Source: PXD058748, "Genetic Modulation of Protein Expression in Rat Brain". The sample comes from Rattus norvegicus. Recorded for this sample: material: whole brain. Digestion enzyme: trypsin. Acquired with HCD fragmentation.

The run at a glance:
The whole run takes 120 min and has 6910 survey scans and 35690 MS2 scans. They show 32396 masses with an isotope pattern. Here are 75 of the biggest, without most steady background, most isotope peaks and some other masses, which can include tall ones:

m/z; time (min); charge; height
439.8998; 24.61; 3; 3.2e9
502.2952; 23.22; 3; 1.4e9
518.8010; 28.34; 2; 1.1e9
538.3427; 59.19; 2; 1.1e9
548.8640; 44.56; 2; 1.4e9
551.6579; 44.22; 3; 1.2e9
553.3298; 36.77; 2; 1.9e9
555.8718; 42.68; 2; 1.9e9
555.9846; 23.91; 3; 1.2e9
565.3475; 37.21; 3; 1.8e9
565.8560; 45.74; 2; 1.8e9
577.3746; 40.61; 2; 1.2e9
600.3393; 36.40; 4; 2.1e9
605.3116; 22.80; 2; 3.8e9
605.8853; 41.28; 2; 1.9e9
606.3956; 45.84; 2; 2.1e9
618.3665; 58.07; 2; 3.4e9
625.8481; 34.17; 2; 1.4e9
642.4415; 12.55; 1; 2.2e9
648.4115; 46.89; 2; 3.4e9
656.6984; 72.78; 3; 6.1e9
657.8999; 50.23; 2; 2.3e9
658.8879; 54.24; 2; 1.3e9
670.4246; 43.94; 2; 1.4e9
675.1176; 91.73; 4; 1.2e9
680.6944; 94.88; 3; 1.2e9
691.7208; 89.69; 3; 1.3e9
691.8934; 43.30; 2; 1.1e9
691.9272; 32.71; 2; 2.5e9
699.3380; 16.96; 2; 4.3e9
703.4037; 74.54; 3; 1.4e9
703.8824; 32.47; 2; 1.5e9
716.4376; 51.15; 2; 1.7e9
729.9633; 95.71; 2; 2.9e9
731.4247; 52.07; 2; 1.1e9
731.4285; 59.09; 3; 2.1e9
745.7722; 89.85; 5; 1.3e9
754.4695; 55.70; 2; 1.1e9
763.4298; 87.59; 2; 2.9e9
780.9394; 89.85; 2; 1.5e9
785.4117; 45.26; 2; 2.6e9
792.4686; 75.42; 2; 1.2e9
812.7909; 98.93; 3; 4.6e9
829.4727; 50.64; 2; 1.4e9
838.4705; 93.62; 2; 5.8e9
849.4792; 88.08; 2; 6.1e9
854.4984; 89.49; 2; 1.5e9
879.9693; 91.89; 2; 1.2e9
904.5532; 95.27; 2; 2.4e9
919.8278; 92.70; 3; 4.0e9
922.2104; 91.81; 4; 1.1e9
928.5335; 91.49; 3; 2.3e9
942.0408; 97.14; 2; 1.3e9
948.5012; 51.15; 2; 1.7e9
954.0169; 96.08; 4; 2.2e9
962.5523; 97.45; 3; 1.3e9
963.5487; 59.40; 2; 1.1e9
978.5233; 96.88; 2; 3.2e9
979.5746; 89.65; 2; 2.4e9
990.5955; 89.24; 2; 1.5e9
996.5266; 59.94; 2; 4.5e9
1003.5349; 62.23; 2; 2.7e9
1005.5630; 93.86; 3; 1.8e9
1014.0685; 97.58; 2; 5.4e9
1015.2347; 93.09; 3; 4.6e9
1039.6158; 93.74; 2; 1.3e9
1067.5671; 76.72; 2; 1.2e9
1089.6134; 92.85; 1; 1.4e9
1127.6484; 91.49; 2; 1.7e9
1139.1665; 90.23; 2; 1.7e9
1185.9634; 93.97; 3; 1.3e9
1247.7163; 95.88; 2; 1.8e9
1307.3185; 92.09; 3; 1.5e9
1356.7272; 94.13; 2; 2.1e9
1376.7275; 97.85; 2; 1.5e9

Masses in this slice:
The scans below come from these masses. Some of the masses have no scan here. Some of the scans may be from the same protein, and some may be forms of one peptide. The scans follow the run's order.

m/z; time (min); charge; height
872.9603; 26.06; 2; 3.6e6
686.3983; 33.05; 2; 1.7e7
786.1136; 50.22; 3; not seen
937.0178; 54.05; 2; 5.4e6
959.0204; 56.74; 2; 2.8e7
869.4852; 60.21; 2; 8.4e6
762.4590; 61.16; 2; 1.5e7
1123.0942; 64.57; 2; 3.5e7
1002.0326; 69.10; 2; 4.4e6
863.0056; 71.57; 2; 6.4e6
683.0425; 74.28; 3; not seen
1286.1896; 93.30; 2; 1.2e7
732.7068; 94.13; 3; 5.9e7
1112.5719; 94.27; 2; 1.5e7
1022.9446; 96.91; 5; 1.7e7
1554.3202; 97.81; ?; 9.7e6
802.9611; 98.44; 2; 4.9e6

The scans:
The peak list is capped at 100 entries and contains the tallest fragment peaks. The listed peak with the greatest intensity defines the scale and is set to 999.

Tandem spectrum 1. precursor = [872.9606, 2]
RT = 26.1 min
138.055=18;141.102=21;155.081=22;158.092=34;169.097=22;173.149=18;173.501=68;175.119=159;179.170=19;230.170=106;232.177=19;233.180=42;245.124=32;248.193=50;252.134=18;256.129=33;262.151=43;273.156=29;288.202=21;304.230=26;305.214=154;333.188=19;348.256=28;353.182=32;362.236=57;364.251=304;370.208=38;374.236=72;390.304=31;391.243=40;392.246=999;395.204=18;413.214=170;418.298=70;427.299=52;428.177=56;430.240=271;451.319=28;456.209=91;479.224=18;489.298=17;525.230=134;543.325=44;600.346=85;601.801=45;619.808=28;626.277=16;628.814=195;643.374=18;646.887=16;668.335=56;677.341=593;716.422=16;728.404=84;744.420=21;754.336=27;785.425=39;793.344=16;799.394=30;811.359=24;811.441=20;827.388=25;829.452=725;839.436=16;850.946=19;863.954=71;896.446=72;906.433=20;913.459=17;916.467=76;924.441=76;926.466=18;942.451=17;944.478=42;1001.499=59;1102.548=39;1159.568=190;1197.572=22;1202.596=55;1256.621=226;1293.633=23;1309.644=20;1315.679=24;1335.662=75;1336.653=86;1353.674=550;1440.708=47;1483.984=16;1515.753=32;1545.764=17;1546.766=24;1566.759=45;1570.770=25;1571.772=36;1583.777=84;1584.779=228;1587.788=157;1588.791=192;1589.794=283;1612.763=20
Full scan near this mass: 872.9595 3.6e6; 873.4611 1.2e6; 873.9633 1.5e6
Marked peaks: PA-28 internal at 141.102 | PG internal at 155.081 | y1-17 at 158.092 | PA internal at 169.097 | y1 at 175.119 | y2-17 at 245.124 | PPG internal at 252.134 | PGT internal at 256.129 | y2 at 262.151 | cleaved tag at 305.214 | y3 at 333.188 | PPGT internal at 353.182 | a1 at 364.251 | b1 at 392.246 | y4-17 at 413.214 | PGTGD internal at 428.177 | y4 at 430.240 | b2 at 489.298 | PPGTGD internal at 525.230 | y5 at 543.325 | y6 at 600.346 | y13-18^2 at 619.808 | y13^2 at 628.814 | b4 at 643.374 | y14-18^2 at 668.335 | y14^2 at 677.341 | a5 at 716.422 | y7 at 728.404 | b5 at 744.420 | y8-18 at 811.441 | y8 at 829.452 | parent-18^2 at 863.954 | b7 at 916.467 | y9-18 at 926.466 | y9 at 944.478 | y10 at 1001.499 | y11 at 1102.548 | y12 at 1159.568 | b10 at 1202.596 | y13 at 1256.621 | b11 at 1315.679 | y14-18 at 1335.662 | y14-17 at 1336.653 | y14 at 1353.674
Hits:
1) (+304.21)-SPPGTGDTQGLPASR: very strong

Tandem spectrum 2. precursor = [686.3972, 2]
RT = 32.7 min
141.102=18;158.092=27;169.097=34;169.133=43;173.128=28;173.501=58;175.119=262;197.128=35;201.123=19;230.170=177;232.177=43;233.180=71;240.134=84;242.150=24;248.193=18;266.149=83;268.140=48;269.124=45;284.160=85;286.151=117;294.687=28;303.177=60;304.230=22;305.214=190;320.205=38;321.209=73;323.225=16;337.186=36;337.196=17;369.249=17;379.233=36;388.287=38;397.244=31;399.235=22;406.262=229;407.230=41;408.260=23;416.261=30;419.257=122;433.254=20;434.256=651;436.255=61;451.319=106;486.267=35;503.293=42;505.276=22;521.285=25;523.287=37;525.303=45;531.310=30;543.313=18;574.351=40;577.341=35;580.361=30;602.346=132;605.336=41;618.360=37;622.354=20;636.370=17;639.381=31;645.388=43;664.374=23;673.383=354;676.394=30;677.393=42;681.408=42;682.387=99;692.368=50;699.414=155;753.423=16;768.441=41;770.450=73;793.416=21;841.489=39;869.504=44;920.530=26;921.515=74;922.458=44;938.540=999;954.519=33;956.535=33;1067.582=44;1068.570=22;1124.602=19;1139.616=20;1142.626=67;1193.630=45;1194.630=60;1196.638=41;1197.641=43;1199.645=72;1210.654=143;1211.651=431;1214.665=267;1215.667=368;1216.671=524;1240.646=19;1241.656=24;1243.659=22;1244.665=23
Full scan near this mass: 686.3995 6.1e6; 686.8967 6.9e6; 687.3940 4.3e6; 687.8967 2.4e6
Marked peaks: PA-28 internal at 141.102 | y1-17 at 158.092 | PA internal at 169.097 | PV-28 internal at 169.133 | SI-28 internal at 173.128 | y1 at 175.119 | PV internal at 197.128 | SI internal at 201.123 | PAA internal at 240.134 | IQ internal at 242.150 | PVS-18 internal at 266.149 | PVS internal at 284.160 | y2-17 at 286.151 | y2 at 303.177 | cleaved tag at 305.214 | PAAP internal at 337.186 | PVSI internal at 397.244 | y3-17 at 399.235 | a1 at 406.262 | y3 at 416.261 | b1 at 434.256 | PAAPV internal at 436.255 | y4-17 at 486.267 | y4 at 503.293 | PAAPVS internal at 523.287 | PVSIQ internal at 525.303 | b2 at 531.310 | a3 at 574.351 | b3 at 602.346 | a4 at 645.388 | b4 at 673.383 | parent-18^2 at 677.393 | y6-18 at 681.408 | y6-17 at 682.387 | y6 at 699.414 | y7-17 at 753.423 | y8 at 841.489 | b6 at 869.504 | y9-18 at 920.530 | y9-17 at 921.515 | y9 at 938.540 | b7 at 956.535
Hits:
1) (+304.21)-EPAAPVSIQR: very strong

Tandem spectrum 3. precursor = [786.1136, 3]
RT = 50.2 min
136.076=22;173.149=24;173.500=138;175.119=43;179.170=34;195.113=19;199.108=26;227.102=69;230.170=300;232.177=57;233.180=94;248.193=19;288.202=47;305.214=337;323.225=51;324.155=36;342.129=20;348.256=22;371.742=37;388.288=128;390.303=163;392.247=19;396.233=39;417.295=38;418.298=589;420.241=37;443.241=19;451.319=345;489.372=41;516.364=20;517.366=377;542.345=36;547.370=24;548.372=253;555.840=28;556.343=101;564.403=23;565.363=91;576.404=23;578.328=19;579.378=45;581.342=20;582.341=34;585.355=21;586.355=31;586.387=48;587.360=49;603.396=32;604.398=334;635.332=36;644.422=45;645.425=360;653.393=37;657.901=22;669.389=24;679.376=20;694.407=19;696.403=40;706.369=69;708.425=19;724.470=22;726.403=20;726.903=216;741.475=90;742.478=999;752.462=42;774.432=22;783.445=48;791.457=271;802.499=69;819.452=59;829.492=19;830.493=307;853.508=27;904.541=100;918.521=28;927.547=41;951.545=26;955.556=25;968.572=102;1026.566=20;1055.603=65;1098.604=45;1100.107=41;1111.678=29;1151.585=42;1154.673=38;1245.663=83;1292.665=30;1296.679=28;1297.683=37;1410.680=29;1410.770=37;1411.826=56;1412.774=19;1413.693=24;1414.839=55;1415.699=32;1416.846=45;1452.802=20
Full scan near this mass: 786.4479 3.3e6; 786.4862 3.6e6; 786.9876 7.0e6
Marked peaks: cleaved tag at 305.214 | PED internal at 342.129 | a1 at 390.303 | y4^2 at 396.233 | b1 at 418.298 | y1 at 451.319 | b4^2 at 556.343 | y2 at 565.363 | b2 at 578.328 | b6^2 at 669.389 | b3 at 679.376 | y3 at 694.407 | b7^2 at 726.903 | y4-17 at 774.432 | b8^2 at 783.445 | y4 at 791.457 | y5 at 904.541 | b4 at 1111.678 | y8 at 1245.663 | b7 at 1452.802
Hits:
1) (+304.21)-LC(+57.02)TK(+304.21)PEDLPENK(+304.21): very strong

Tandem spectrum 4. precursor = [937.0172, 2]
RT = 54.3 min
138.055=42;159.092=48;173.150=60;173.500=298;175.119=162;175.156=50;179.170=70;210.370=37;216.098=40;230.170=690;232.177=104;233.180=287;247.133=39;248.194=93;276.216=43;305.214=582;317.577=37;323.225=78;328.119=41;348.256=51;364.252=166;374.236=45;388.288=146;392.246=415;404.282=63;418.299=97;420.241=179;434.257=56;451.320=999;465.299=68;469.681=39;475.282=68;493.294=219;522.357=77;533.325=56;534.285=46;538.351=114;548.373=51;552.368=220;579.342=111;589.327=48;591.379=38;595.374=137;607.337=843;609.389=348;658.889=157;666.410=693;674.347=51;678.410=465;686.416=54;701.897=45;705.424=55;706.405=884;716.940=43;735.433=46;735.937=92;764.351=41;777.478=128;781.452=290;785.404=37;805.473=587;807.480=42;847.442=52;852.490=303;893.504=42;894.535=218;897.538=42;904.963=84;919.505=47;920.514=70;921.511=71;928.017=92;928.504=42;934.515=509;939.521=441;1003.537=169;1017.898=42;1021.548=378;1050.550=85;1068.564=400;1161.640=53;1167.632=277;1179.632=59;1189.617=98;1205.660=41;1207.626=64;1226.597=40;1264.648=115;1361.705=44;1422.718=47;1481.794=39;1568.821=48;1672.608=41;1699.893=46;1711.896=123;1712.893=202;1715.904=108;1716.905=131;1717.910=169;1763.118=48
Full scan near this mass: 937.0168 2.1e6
Marked peaks: imm. W at 159.092 | TN internal at 216.098 | cleaved tag at 305.214 | a1 at 364.252 | b1 at 392.246 | y1 at 451.320 | a2 at 465.299 | b2-18 at 475.282 | b2 at 493.294 | y2 at 552.368 | a3 at 579.342 | b3-18 at 589.327 | y3-18 at 591.379 | b3 at 607.337 | y3 at 609.389 | y4 at 666.410 | a4 at 678.410 | b4 at 706.405 | a5 at 777.478 | b5 at 805.473 | y5 at 852.490 | y6-18 at 921.511 | parent-18^2 at 928.017 | parent-17^2 at 928.504 | b6 at 934.515 | y6 at 939.521 | b7-18 at 1003.537 | b7 at 1021.548 | y7-18 at 1050.550 | y7 at 1068.564 | y8 at 1167.632 | a8 at 1179.632 | b8-18 at 1189.617 | b8 at 1207.626 | b9 at 1264.648 | b11 at 1422.718 | y11 at 1481.794
Hits:
1) (+304.21)-STNVVESWGGTK(+304.21): very strong

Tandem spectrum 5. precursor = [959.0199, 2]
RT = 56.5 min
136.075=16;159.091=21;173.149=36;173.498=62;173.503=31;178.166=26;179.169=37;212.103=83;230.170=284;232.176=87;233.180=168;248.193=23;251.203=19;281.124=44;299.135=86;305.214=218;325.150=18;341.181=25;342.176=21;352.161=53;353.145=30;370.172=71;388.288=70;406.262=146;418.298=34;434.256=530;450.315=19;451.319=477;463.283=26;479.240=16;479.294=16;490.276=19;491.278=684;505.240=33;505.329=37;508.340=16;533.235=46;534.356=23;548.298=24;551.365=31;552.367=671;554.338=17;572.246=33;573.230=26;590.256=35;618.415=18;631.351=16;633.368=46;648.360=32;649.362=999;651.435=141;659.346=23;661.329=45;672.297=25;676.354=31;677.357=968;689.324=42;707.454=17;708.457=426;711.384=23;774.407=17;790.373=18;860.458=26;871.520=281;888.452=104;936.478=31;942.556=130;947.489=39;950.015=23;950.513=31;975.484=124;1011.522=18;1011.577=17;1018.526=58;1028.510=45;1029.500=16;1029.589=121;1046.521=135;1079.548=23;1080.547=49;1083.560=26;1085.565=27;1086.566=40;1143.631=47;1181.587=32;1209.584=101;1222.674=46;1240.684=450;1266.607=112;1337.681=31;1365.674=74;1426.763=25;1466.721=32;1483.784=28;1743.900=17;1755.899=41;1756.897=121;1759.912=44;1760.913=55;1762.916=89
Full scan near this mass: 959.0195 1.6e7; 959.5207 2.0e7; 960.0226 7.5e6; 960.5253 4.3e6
Marked peaks: imm. Y at 136.075 | imm. W at 159.091 | PN internal at 212.103 | PNS-18 internal at 281.124 | PNS internal at 299.135 | cleaved tag at 305.214 | PNSA internal at 370.172 | a1 at 406.262 | b1 at 434.256 | y1 at 451.319 | a2 at 463.283 | b2 at 491.278 | PNSAY internal at 533.235 | y2-18 at 534.356 | y2 at 552.367 | PNSAYG internal at 590.256 | a3 at 649.362 | y3 at 651.435 | b3-18 at 659.346 | b3 at 677.357 | y4 at 708.457 | b4 at 774.407 | a5 at 860.458 | y5 at 871.520 | b5 at 888.452 | y6 at 942.556 | a6 at 947.489 | parent-18^2 at 950.015 | parent-17^2 at 950.513 | b6 at 975.484 | y7-18 at 1011.577 | a7 at 1018.526 | b7-18 at 1028.510 | b7-17 at 1029.500 | y7 at 1029.589 | b7 at 1046.521 | y8 at 1143.631 | a8 at 1181.587 | b8 at 1209.584 | y9-18 at 1222.674 | y9 at 1240.684 | b9 at 1266.607 | a10 at 1337.681 | b10 at 1365.674 | y10 at 1426.763 | b11 at 1466.721 | y11 at 1483.784
Hits:
1) (+304.21)-EGWPNSAYGVTK(+304.21): very strong

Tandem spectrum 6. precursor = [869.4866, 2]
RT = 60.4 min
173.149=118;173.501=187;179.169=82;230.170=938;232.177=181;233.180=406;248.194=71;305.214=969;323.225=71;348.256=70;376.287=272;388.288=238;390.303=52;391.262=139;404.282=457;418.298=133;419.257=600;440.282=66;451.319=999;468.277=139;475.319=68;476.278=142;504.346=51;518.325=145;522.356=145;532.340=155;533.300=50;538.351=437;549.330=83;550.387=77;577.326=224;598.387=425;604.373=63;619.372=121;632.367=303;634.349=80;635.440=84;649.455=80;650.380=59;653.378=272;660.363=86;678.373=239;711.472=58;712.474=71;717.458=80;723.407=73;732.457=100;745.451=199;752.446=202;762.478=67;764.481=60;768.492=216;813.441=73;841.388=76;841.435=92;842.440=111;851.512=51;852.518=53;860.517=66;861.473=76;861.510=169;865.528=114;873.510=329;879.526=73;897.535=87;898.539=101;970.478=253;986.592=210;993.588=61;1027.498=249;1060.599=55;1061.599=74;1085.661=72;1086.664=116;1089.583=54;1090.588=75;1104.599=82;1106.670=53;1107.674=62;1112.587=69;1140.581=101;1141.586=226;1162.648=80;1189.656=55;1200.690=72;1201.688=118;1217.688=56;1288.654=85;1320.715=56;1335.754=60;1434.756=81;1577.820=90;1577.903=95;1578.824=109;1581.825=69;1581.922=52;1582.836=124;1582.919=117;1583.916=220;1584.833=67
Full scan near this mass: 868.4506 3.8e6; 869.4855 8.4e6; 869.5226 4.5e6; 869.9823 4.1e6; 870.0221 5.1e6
Marked peaks: cleaved tag at 305.214 | a1 at 391.262 | b1 at 419.257 | y1 at 451.319 | b2 at 476.278 | a3 at 549.330 | b3 at 577.326 | y2 at 598.387 | a4 at 650.380 | y9^2 at 660.363 | b4 at 678.373 | y3 at 711.472 | y4 at 768.492 | a5 at 813.441 | b5 at 841.435 | y5-18 at 879.526 | y5 at 897.535 | b6 at 970.478 | b7 at 1027.498 | y6 at 1060.599 | a8 at 1112.587 | b8 at 1140.581
Hits:
1) (+304.21)-NGTTYEGIFK(+304.21): very strong
Another precursor seems to contribute: (+304.21)-NLSLQNEIAK(+304.21), charge 2, m/z 869.52; its peaks: y2 at 522.356 | b2 at 532.340 | b3 at 619.372 | y3 at 635.440 | b4 at 732.457 | y4 at 764.481 | b5 at 860.517

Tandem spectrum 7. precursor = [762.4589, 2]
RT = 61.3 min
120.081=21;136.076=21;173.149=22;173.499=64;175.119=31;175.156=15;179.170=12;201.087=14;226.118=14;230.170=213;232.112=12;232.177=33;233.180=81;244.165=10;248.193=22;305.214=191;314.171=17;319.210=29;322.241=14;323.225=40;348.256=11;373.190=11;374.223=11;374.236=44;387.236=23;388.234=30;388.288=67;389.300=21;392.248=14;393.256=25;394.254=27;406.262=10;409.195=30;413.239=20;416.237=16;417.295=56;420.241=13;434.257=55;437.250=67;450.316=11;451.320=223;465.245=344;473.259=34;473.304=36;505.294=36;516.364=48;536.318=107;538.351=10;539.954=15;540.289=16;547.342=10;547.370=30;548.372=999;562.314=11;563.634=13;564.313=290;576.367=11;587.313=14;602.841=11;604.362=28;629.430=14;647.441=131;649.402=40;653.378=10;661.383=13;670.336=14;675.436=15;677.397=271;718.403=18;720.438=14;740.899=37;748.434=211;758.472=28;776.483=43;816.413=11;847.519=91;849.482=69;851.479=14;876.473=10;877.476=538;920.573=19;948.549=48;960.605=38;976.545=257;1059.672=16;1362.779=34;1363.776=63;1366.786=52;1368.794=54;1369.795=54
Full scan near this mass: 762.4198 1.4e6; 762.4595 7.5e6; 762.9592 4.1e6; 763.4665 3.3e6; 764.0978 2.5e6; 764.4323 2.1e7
Marked peaks: AE internal at 201.087 | cleaved tag at 305.214 | LAE internal at 314.171 | VLAE internal at 413.239 | a1 at 437.250 | y1 at 451.320 | b1 at 465.245 | a2 at 536.318 | y2 at 548.372 | b2 at 564.313 | y3-18 at 629.430 | y3 at 647.441 | a3 at 649.402 | b3 at 677.397 | a4 at 720.438 | b4 at 748.434 | y4-18 at 758.472 | y4 at 776.483 | y5 at 847.519 | a5 at 849.482 | b5 at 877.476 | a6 at 948.549 | y6 at 960.605 | b6 at 976.545 | y7 at 1059.672
Hits:
1) (+304.21)-C(+57.02)VLAEVPK(+304.21): very strong

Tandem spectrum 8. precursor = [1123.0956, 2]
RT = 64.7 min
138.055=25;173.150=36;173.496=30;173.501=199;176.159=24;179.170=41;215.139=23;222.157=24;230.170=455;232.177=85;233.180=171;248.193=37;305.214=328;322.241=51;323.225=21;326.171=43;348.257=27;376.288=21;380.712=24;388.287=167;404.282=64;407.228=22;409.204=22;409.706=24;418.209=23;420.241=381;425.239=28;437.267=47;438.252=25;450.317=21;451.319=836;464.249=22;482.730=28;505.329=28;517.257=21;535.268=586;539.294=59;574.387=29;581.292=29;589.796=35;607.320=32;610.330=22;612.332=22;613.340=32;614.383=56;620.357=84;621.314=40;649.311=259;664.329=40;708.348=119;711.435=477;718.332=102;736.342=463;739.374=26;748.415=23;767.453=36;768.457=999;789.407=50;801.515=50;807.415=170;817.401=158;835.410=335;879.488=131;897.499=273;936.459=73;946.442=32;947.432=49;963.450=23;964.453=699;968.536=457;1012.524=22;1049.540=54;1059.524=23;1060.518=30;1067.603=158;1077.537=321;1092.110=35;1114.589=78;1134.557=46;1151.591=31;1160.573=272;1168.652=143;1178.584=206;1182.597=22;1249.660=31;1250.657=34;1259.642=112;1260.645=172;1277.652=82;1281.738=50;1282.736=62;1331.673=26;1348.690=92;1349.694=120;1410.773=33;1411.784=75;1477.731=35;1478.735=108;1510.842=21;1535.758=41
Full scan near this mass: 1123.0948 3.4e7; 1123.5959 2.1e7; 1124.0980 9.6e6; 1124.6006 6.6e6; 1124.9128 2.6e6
Marked peaks: LT internal at 215.139 | cleaved tag at 305.214 | b1 at 420.241 | y1 at 451.319 | b2-18 at 517.257 | b2 at 535.268 | y2 at 614.383 | a3 at 621.314 | b3 at 649.311 | a4 at 708.348 | y3 at 711.435 | b4-18 at 718.332 | b4 at 736.342 | y4 at 768.457 | a5 at 807.415 | b5-18 at 817.401 | b5 at 835.410 | y5-18 at 879.488 | y5 at 897.499 | a6 at 936.459 | b6-18 at 946.442 | b6-17 at 947.432 | b6 at 964.453 | y6 at 968.536 | a7 at 1049.540 | b7-18 at 1059.524 | b7-17 at 1060.518 | y7 at 1067.603 | b7 at 1077.537 | parent-17^2 at 1114.589 | b8-18 at 1160.573 | y8 at 1168.652 | b8 at 1178.584 | a9 at 1249.660 | a9 isotope at 1250.657 | b9-18 at 1259.642 | b9-18 isotope at 1260.645 | b9 at 1277.652 | y9 at 1281.738 | y9 isotope at 1282.736 | b10-17 at 1331.673 | b10 at 1348.690 | b10 isotope at 1349.694 | y10 at 1410.773 | b11 at 1477.731
Hits:
1) (+304.21)-DDNSVELTVAEGPYK(+304.21): very strong

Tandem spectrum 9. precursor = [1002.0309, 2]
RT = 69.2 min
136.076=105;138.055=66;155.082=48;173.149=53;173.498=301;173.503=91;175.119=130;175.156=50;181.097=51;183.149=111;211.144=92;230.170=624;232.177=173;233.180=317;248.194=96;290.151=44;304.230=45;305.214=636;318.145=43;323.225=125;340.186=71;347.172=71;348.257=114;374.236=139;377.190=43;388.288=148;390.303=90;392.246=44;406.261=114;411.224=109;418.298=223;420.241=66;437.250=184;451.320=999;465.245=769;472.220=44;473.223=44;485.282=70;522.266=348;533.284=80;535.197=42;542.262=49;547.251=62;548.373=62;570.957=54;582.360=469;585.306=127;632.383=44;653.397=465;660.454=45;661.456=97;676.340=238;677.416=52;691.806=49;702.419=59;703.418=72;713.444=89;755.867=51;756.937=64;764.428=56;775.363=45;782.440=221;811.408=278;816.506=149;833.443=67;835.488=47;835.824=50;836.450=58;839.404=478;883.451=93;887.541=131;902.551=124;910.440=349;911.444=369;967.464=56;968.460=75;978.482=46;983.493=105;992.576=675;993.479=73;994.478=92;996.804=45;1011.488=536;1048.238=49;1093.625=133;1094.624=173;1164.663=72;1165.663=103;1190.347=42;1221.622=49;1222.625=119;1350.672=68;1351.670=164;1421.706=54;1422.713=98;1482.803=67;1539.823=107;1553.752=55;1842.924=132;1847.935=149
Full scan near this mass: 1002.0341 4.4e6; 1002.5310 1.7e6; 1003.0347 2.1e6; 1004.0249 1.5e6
Marked peaks: imm. Y at 136.076 | GP internal at 155.082 | PL-28 internal at 183.149 | PL internal at 211.144 | cleaved tag at 305.214 | PGY internal at 318.145 | PLE internal at 340.186 | PLEA internal at 411.224 | a1 at 437.250 | y1 at 451.320 | b1 at 465.245 | b2 at 522.266 | PLEAM internal at 542.262 | y2 at 582.360 | y3 at 653.397 | b4 at 676.340 | y4-18 at 764.428 | y4 at 782.440 | a5 at 811.408 | b5 at 839.404 | b6 at 910.440 | b6 isotope at 911.444 | a7 at 983.493 | y6 at 992.576 | b7-18 at 993.479 | b7 at 1011.488 | y7 at 1093.625 | y7 isotope at 1094.624 | y8 at 1164.663 | y8 isotope at 1165.663 | b9 at 1221.622 | b10 at 1350.672 | b11 at 1421.706
Hits:
1) (+304.21)-C(+57.02)GPGYATPLEAMK(+304.21): very strong

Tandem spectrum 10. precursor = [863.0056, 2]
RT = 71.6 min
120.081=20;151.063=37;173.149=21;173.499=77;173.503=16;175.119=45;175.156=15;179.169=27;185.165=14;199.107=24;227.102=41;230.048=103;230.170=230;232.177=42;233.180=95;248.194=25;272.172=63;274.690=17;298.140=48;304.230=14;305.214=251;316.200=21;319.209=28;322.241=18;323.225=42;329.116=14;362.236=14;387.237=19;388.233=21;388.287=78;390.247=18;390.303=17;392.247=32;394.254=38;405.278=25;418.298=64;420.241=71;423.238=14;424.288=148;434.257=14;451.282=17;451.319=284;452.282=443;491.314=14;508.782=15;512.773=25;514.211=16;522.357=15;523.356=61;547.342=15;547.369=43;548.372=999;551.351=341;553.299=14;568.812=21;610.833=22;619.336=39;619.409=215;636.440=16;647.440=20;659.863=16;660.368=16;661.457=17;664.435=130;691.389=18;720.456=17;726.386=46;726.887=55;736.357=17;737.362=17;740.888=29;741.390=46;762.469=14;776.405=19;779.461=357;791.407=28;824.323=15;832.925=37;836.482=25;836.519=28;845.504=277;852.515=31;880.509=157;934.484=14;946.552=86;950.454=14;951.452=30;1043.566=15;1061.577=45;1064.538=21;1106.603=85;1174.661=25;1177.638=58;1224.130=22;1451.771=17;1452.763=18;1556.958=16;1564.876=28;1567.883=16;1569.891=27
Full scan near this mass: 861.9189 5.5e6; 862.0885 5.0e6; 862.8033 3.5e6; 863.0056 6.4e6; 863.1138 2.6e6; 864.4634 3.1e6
Marked peaks: imm. F at 120.081 | TP internal at 199.107 | PE internal at 227.102 | PEA internal at 298.140 | cleaved tag at 305.214 | a1 at 424.288 | y1 at 451.319 | b1 at 452.282 | a2 at 523.356 | y2 at 548.372 | b2 at 551.351 | y3 at 619.409 | a3 at 636.440 | b3 at 664.435 | b4 at 779.461 | y5 at 845.504 | a5 at 852.515 | b5 at 880.509 | y6 at 946.552 | y7-18 at 1043.566 | y7 at 1061.577 | b7 at 1106.603 | y8 at 1174.661 | b8 at 1177.638
Hits:
1) (+304.21)-FVIDTPEAPK(+304.21): very strong

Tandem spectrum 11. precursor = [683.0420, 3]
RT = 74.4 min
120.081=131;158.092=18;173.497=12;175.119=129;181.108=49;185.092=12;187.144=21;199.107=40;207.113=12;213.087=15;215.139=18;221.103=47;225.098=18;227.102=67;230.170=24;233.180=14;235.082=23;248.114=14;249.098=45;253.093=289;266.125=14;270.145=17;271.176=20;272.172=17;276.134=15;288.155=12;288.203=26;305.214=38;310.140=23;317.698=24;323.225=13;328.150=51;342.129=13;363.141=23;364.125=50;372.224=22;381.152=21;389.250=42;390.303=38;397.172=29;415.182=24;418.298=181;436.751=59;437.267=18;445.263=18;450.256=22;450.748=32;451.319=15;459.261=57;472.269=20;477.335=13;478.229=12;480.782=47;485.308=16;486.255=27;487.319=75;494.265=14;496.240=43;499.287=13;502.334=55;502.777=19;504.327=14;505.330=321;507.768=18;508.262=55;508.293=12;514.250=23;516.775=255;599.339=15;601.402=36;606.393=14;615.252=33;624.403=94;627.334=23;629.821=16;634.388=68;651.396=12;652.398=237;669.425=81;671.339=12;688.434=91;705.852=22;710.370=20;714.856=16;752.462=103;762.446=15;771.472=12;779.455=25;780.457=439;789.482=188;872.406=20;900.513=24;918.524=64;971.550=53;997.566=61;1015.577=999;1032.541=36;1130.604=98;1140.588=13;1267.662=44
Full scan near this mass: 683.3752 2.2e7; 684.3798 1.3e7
Marked peaks: imm. F at 120.081 | y1-17 at 158.092 | y1 at 175.119 | DP-28 internal at 185.092 | LT-28 internal at 187.144 | PE-28 internal at 199.107 | DP internal at 213.087 | LT internal at 215.139 | HD-28 internal at 225.098 | PE internal at 227.102 | HD internal at 253.093 | QH internal at 266.125 | TSV-18 internal at 270.145 | y2-17 at 271.176 | FQ internal at 276.134 | TSV internal at 288.155 | y2 at 288.203 | cleaved tag at 305.214 | PET-18 internal at 310.140 | PET internal at 328.150 | DPE internal at 342.129 | y3-17 at 372.224 | QHD internal at 381.152 | y3 at 389.250 | a1 at 390.303 | PETS internal at 415.182 | b1 at 418.298 | b5-18^2 at 450.256 | b5-17^2 at 450.748 | b5^2 at 459.261 | a2 at 477.335 | y4-17 at 485.308 | b2-18 at 487.319 | y9-18^2 at 499.287 | y4 at 502.334 | b2 at 505.330 | b6-18^2 at 507.768 | b6-17^2 at 508.262 | y9^2 at 508.293 | PETSV internal at 514.250 | b6^2 at 516.775 | y5 at 601.402 | a3 at 624.403 | PETSVL internal at 627.334 | b8^2 at 629.821 | b3-18 at 634.388 | b3 at 652.398 | b9-18^2 at 671.339 | y6 at 688.434 | b10-18^2 at 714.856 | a4 at 752.462 | b4-18 at 762.446 | y7-18 at 771.472 | b4 at 780.457 | y7 at 789.482 | y8-18 at 900.513 | y8 at 918.524 | y9-18 at 997.566 | y9 at 1015.577 | b6 at 1032.541 | y10 at 1130.604 | y11 at 1267.662
Hits:
1) (+304.21)-LSFQHDPETSVLTLR: very strong

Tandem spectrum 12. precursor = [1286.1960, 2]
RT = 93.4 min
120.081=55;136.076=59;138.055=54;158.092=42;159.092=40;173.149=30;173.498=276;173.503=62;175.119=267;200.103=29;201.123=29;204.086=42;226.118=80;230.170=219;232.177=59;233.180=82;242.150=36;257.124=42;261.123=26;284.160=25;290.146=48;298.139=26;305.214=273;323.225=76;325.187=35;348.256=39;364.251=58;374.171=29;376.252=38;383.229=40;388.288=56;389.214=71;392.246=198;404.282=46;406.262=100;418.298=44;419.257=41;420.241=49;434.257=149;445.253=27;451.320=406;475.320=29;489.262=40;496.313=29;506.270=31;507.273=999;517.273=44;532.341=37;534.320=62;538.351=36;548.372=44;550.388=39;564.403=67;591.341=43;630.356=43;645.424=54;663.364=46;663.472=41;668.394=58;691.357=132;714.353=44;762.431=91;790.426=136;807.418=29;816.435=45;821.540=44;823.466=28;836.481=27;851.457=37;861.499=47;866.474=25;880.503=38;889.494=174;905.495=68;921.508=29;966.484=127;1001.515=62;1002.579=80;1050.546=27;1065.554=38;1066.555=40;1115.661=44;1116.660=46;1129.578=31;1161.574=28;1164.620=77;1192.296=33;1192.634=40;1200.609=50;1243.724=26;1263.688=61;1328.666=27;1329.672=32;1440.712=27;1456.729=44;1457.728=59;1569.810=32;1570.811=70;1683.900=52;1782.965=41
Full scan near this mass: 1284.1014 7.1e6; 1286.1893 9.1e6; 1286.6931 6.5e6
Marked peaks: y1-17 at 158.092 | imm. W at 159.092 | y1 at 175.119 | AQG internal at 257.124 | PSV internal at 284.160 | y2 at 290.146 | cleaved tag at 305.214 | a1 at 364.251 | PSVV internal at 383.229 | y3 at 389.214 | b1 at 392.246 | b2-18 at 489.262 | PSVVL internal at 496.313 | b2 at 507.273 | y4 at 517.273 | y5 at 630.356 | a4 at 663.364 | b4 at 691.357 | a5 at 762.431 | b5 at 790.426 | y6 at 816.435 | a6 at 861.499 | b6 at 889.494 | y8 at 1001.515 | b7 at 1002.579 | b8 at 1115.661 | b8 isotope at 1116.660 | y9 at 1129.578 | y10 at 1200.609 | b9 at 1243.724 | y11 at 1328.666 | y11 isotope at 1329.672 | y12 at 1456.729 | y12 isotope at 1457.728 | y13 at 1569.810
Hits:
1) (+304.21)-SDPSVVLLQQAQGQWLQVDR: very strong

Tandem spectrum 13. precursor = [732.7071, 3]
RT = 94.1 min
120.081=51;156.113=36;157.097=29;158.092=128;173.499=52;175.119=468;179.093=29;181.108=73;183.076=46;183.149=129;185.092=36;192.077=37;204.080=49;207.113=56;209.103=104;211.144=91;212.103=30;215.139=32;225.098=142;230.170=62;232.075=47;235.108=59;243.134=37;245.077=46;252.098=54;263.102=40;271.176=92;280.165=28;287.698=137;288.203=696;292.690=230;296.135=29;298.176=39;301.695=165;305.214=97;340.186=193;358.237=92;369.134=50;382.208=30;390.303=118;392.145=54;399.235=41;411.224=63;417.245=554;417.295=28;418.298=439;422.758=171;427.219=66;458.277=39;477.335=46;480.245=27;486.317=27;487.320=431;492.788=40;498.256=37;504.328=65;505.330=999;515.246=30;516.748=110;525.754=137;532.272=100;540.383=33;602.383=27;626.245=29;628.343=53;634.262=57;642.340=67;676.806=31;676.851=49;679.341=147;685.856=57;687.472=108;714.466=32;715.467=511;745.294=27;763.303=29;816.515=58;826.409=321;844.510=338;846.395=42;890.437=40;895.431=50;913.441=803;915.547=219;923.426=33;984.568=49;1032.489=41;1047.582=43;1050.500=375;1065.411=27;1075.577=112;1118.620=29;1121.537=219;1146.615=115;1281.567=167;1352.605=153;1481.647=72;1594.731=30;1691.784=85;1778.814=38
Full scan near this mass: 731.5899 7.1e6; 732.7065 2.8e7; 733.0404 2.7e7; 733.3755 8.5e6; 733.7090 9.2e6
Marked peaks: imm. F at 120.081 | SP-28 internal at 157.097 | y1-17 at 158.092 | y1 at 175.119 | AH-28 internal at 181.108 | PL-28 internal at 183.149 | SP internal at 185.092 | AC(+57.02)-28 internal at 204.080 | SF-28 internal at 207.113 | AH internal at 209.103 | PL internal at 211.144 | LE-28 internal at 215.139 | HS internal at 225.098 | AC(+57.02) internal at 232.075 | SF internal at 235.108 | LE internal at 243.134 | DE internal at 245.077 | FD internal at 263.102 | y2-17 at 271.176 | SPL-18 internal at 280.165 | y2 at 288.203 | AHS internal at 296.135 | SPL internal at 298.176 | cleaved tag at 305.214 | PLE internal at 340.186 | C(+57.02)AH internal at 369.134 | a1 at 390.303 | FDE internal at 392.145 | y3-18 at 399.235 | PLEA internal at 411.224 | y3 at 417.245 | b1 at 418.298 | SPLE internal at 427.219 | a2 at 477.335 | b2-18 at 487.320 | b2 at 505.330 | y4-17 at 515.246 | y8-18^2 at 516.748 | y8^2 at 525.754 | y4 at 532.272 | b3 at 602.383 | b9^2 at 642.340 | y11^2 at 676.806 | b10-18^2 at 676.851 | y5 at 679.341 | b10^2 at 685.856 | a4 at 687.472 | b4 at 715.467 | a5 at 816.515 | y6 at 826.409 | b5 at 844.510 | y14^2 at 846.395 | b13^2 at 890.437 | y7-18 at 895.431 | y7 at 913.441 | b6 at 915.547 | y8-18 at 1032.489 | a7 at 1047.582 | y8 at 1050.500 | b7 at 1075.577 | a8 at 1118.620 | y9 at 1121.537 | b8 at 1146.615 | y10 at 1281.567 | y11 at 1352.605 | y12 at 1481.647 | y13 at 1594.731 | y14 at 1691.784 | y15 at 1778.814
Hits:
1) (+304.21)-LSPLEAC(+57.02)AHSFFDELR: very strong

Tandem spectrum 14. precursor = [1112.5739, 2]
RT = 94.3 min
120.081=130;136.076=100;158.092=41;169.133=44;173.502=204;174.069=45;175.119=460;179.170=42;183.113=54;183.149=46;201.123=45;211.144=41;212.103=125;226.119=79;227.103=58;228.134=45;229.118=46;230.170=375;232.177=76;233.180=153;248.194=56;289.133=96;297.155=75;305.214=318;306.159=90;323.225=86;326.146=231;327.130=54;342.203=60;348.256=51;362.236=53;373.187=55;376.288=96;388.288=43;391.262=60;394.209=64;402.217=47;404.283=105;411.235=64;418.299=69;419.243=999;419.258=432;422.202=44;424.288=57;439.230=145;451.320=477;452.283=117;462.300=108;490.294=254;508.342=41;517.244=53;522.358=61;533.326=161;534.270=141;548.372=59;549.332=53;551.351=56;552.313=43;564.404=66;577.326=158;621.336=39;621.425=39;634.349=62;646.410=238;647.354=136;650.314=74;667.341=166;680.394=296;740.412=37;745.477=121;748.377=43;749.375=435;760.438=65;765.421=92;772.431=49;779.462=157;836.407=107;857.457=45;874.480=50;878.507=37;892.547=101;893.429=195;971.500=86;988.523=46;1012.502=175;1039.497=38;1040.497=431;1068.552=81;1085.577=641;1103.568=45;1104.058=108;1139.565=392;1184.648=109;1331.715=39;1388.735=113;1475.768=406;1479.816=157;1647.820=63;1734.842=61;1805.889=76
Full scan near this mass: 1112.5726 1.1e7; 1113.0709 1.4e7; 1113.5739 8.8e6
Marked peaks: imm. F at 120.081 | y1-17 at 158.092 | y1 at 175.119 | LD-28 internal at 201.123 | PN internal at 212.103 | NI internal at 228.134 | LD internal at 229.118 | y2-17 at 289.133 | cleaved tag at 305.214 | y2 at 306.159 | PNN internal at 326.146 | ILD internal at 342.203 | a1 at 391.262 | y3-17 at 402.217 | y3 at 419.243 | b1 at 419.258 | PNNI internal at 439.230 | a2 at 462.300 | b2 at 490.294 | y4-17 at 517.244 | y4 at 534.270 | a3 at 549.332 | PNNIL internal at 552.313 | b3 at 577.326 | b4 at 634.349 | y5 at 647.354 | PNNILD internal at 667.341 | b5 at 749.375 | y6 at 760.438 | b6 at 836.407 | y7-17 at 857.457 | y7 at 874.480 | b7 at 893.429 | y8-17 at 971.500 | y8 at 988.523 | a8 at 1012.502 | b8 at 1040.497 | y9-17 at 1068.552 | y9 at 1085.577 | parent-18^2 at 1103.568 | parent-17^2 at 1104.058 | b9 at 1139.565 | y10 at 1184.648 | y11 at 1331.715 | y12 at 1388.735 | y13 at 1475.768 | y15 at 1647.820 | y16 at 1734.842 | b15 at 1805.889
Hits:
1) (+304.21)-NASGDSGFVPNNILDIMR: very strong

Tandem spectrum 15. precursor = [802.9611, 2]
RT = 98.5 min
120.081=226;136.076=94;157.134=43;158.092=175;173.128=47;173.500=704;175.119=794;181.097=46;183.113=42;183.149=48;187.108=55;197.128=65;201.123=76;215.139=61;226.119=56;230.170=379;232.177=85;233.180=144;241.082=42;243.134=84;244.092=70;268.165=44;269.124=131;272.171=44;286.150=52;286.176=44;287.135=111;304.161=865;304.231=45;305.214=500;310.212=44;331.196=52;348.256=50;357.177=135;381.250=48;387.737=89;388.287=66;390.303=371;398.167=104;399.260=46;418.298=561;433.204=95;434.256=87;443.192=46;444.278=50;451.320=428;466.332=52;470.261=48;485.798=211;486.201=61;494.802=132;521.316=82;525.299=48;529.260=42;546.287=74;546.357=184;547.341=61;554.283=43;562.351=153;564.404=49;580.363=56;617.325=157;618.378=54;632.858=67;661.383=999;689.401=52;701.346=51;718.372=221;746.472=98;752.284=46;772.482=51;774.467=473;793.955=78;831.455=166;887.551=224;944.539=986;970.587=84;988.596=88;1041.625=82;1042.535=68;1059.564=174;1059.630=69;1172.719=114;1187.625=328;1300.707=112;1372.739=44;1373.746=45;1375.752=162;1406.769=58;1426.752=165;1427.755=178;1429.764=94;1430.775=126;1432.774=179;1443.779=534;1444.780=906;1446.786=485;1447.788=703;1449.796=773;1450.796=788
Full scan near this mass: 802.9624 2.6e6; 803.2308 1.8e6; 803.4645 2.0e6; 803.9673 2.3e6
Marked peaks: y1-17 at 158.092 | y1 at 175.119 | IT-18 internal at 197.128 | IT internal at 215.139 | LE internal at 243.134 | QD internal at 244.092 | ITA-18 internal at 268.165 | y2-18 at 286.150 | ITA internal at 286.176 | y2-17 at 287.135 | y2 at 304.161 | cleaved tag at 305.214 | QDI internal at 357.177 | a1 at 390.303 | IITA internal at 399.260 | b1 at 418.298 | y3 at 433.204 | QDII internal at 470.261 | y4-17 at 529.260 | y4 at 546.287 | b2 at 546.357 | y5 at 617.325 | b3 at 661.383 | y6-17 at 701.346 | y6 at 718.372 | a4 at 746.472 | b4 at 774.467 | parent-18^2 at 793.955 | y7 at 831.455 | b5 at 887.551 | y8 at 944.539 | b6-18 at 970.587 | b6 at 988.596 | b7-18 at 1041.625 | y9-17 at 1042.535 | y9 at 1059.564 | b7 at 1059.630 | b8 at 1172.719 | y10 at 1187.625
Hits:
1) (+304.21)-LQDIITALEER: very strong

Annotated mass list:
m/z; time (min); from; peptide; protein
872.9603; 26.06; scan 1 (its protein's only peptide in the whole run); (+304.21)-SPPGTGDTQGLPASR; Retreg3 (rests on one peptide)
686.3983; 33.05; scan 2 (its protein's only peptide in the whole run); (+304.21)-EPAAPVSIQR; Lasp1 (rests on one peptide)
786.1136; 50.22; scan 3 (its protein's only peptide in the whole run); (+304.21)-LC(+57.02)TK(+304.21)PEDLPENK(+304.21); Mapk4 (rests on one peptide)
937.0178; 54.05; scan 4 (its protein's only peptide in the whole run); (+304.21)-STNVVESWGGTK(+304.21); Elapor2 (rests on one peptide)
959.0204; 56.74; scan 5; (+304.21)-EGWPNSAYGVTK(+304.21); Cbr1
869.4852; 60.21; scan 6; (+304.21)-NGTTYEGIFK(+304.21); Atxn2l
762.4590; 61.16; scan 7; (+304.21)-C(+57.02)VLAEVPK(+304.21); Cpne7
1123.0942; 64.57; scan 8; (+304.21)-DDNSVELTVAEGPYK(+304.21); Ganab
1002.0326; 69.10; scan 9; (+304.21)-C(+57.02)GPGYATPLEAMK(+304.21); Selenbp1
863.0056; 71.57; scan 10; (+304.21)-FVIDTPEAPK(+304.21); Ltn1
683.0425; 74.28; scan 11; (+304.21)-LSFQHDPETSVLTLR; Ganab
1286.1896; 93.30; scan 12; (+304.21)-SDPSVVLLQQAQGQWLQVDR; Cpne7
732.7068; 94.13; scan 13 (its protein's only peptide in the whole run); (+304.21)-LSPLEAC(+57.02)AHSFFDELR; Gsk3a (rests on one peptide)
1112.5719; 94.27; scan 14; (+304.21)-NASGDSGFVPNNILDIMR; Eps8
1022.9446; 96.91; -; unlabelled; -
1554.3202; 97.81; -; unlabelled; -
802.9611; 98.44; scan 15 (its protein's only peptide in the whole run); (+304.21)-LQDIITALEER; Itpr3 (rests on one peptide)

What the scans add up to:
- Scans 7 and 12: 2 peptides of Copine-7 (Cpne7, H1UBN0). These scans cover residues 40-59 and 520-527 of its 556 residues.
- Scans 8 and 11: 2 peptides of Glucosidase II alpha subunit (Ganab, D3ZAN3). These scans cover residues 134-148 and 937-951 of its 966 residues.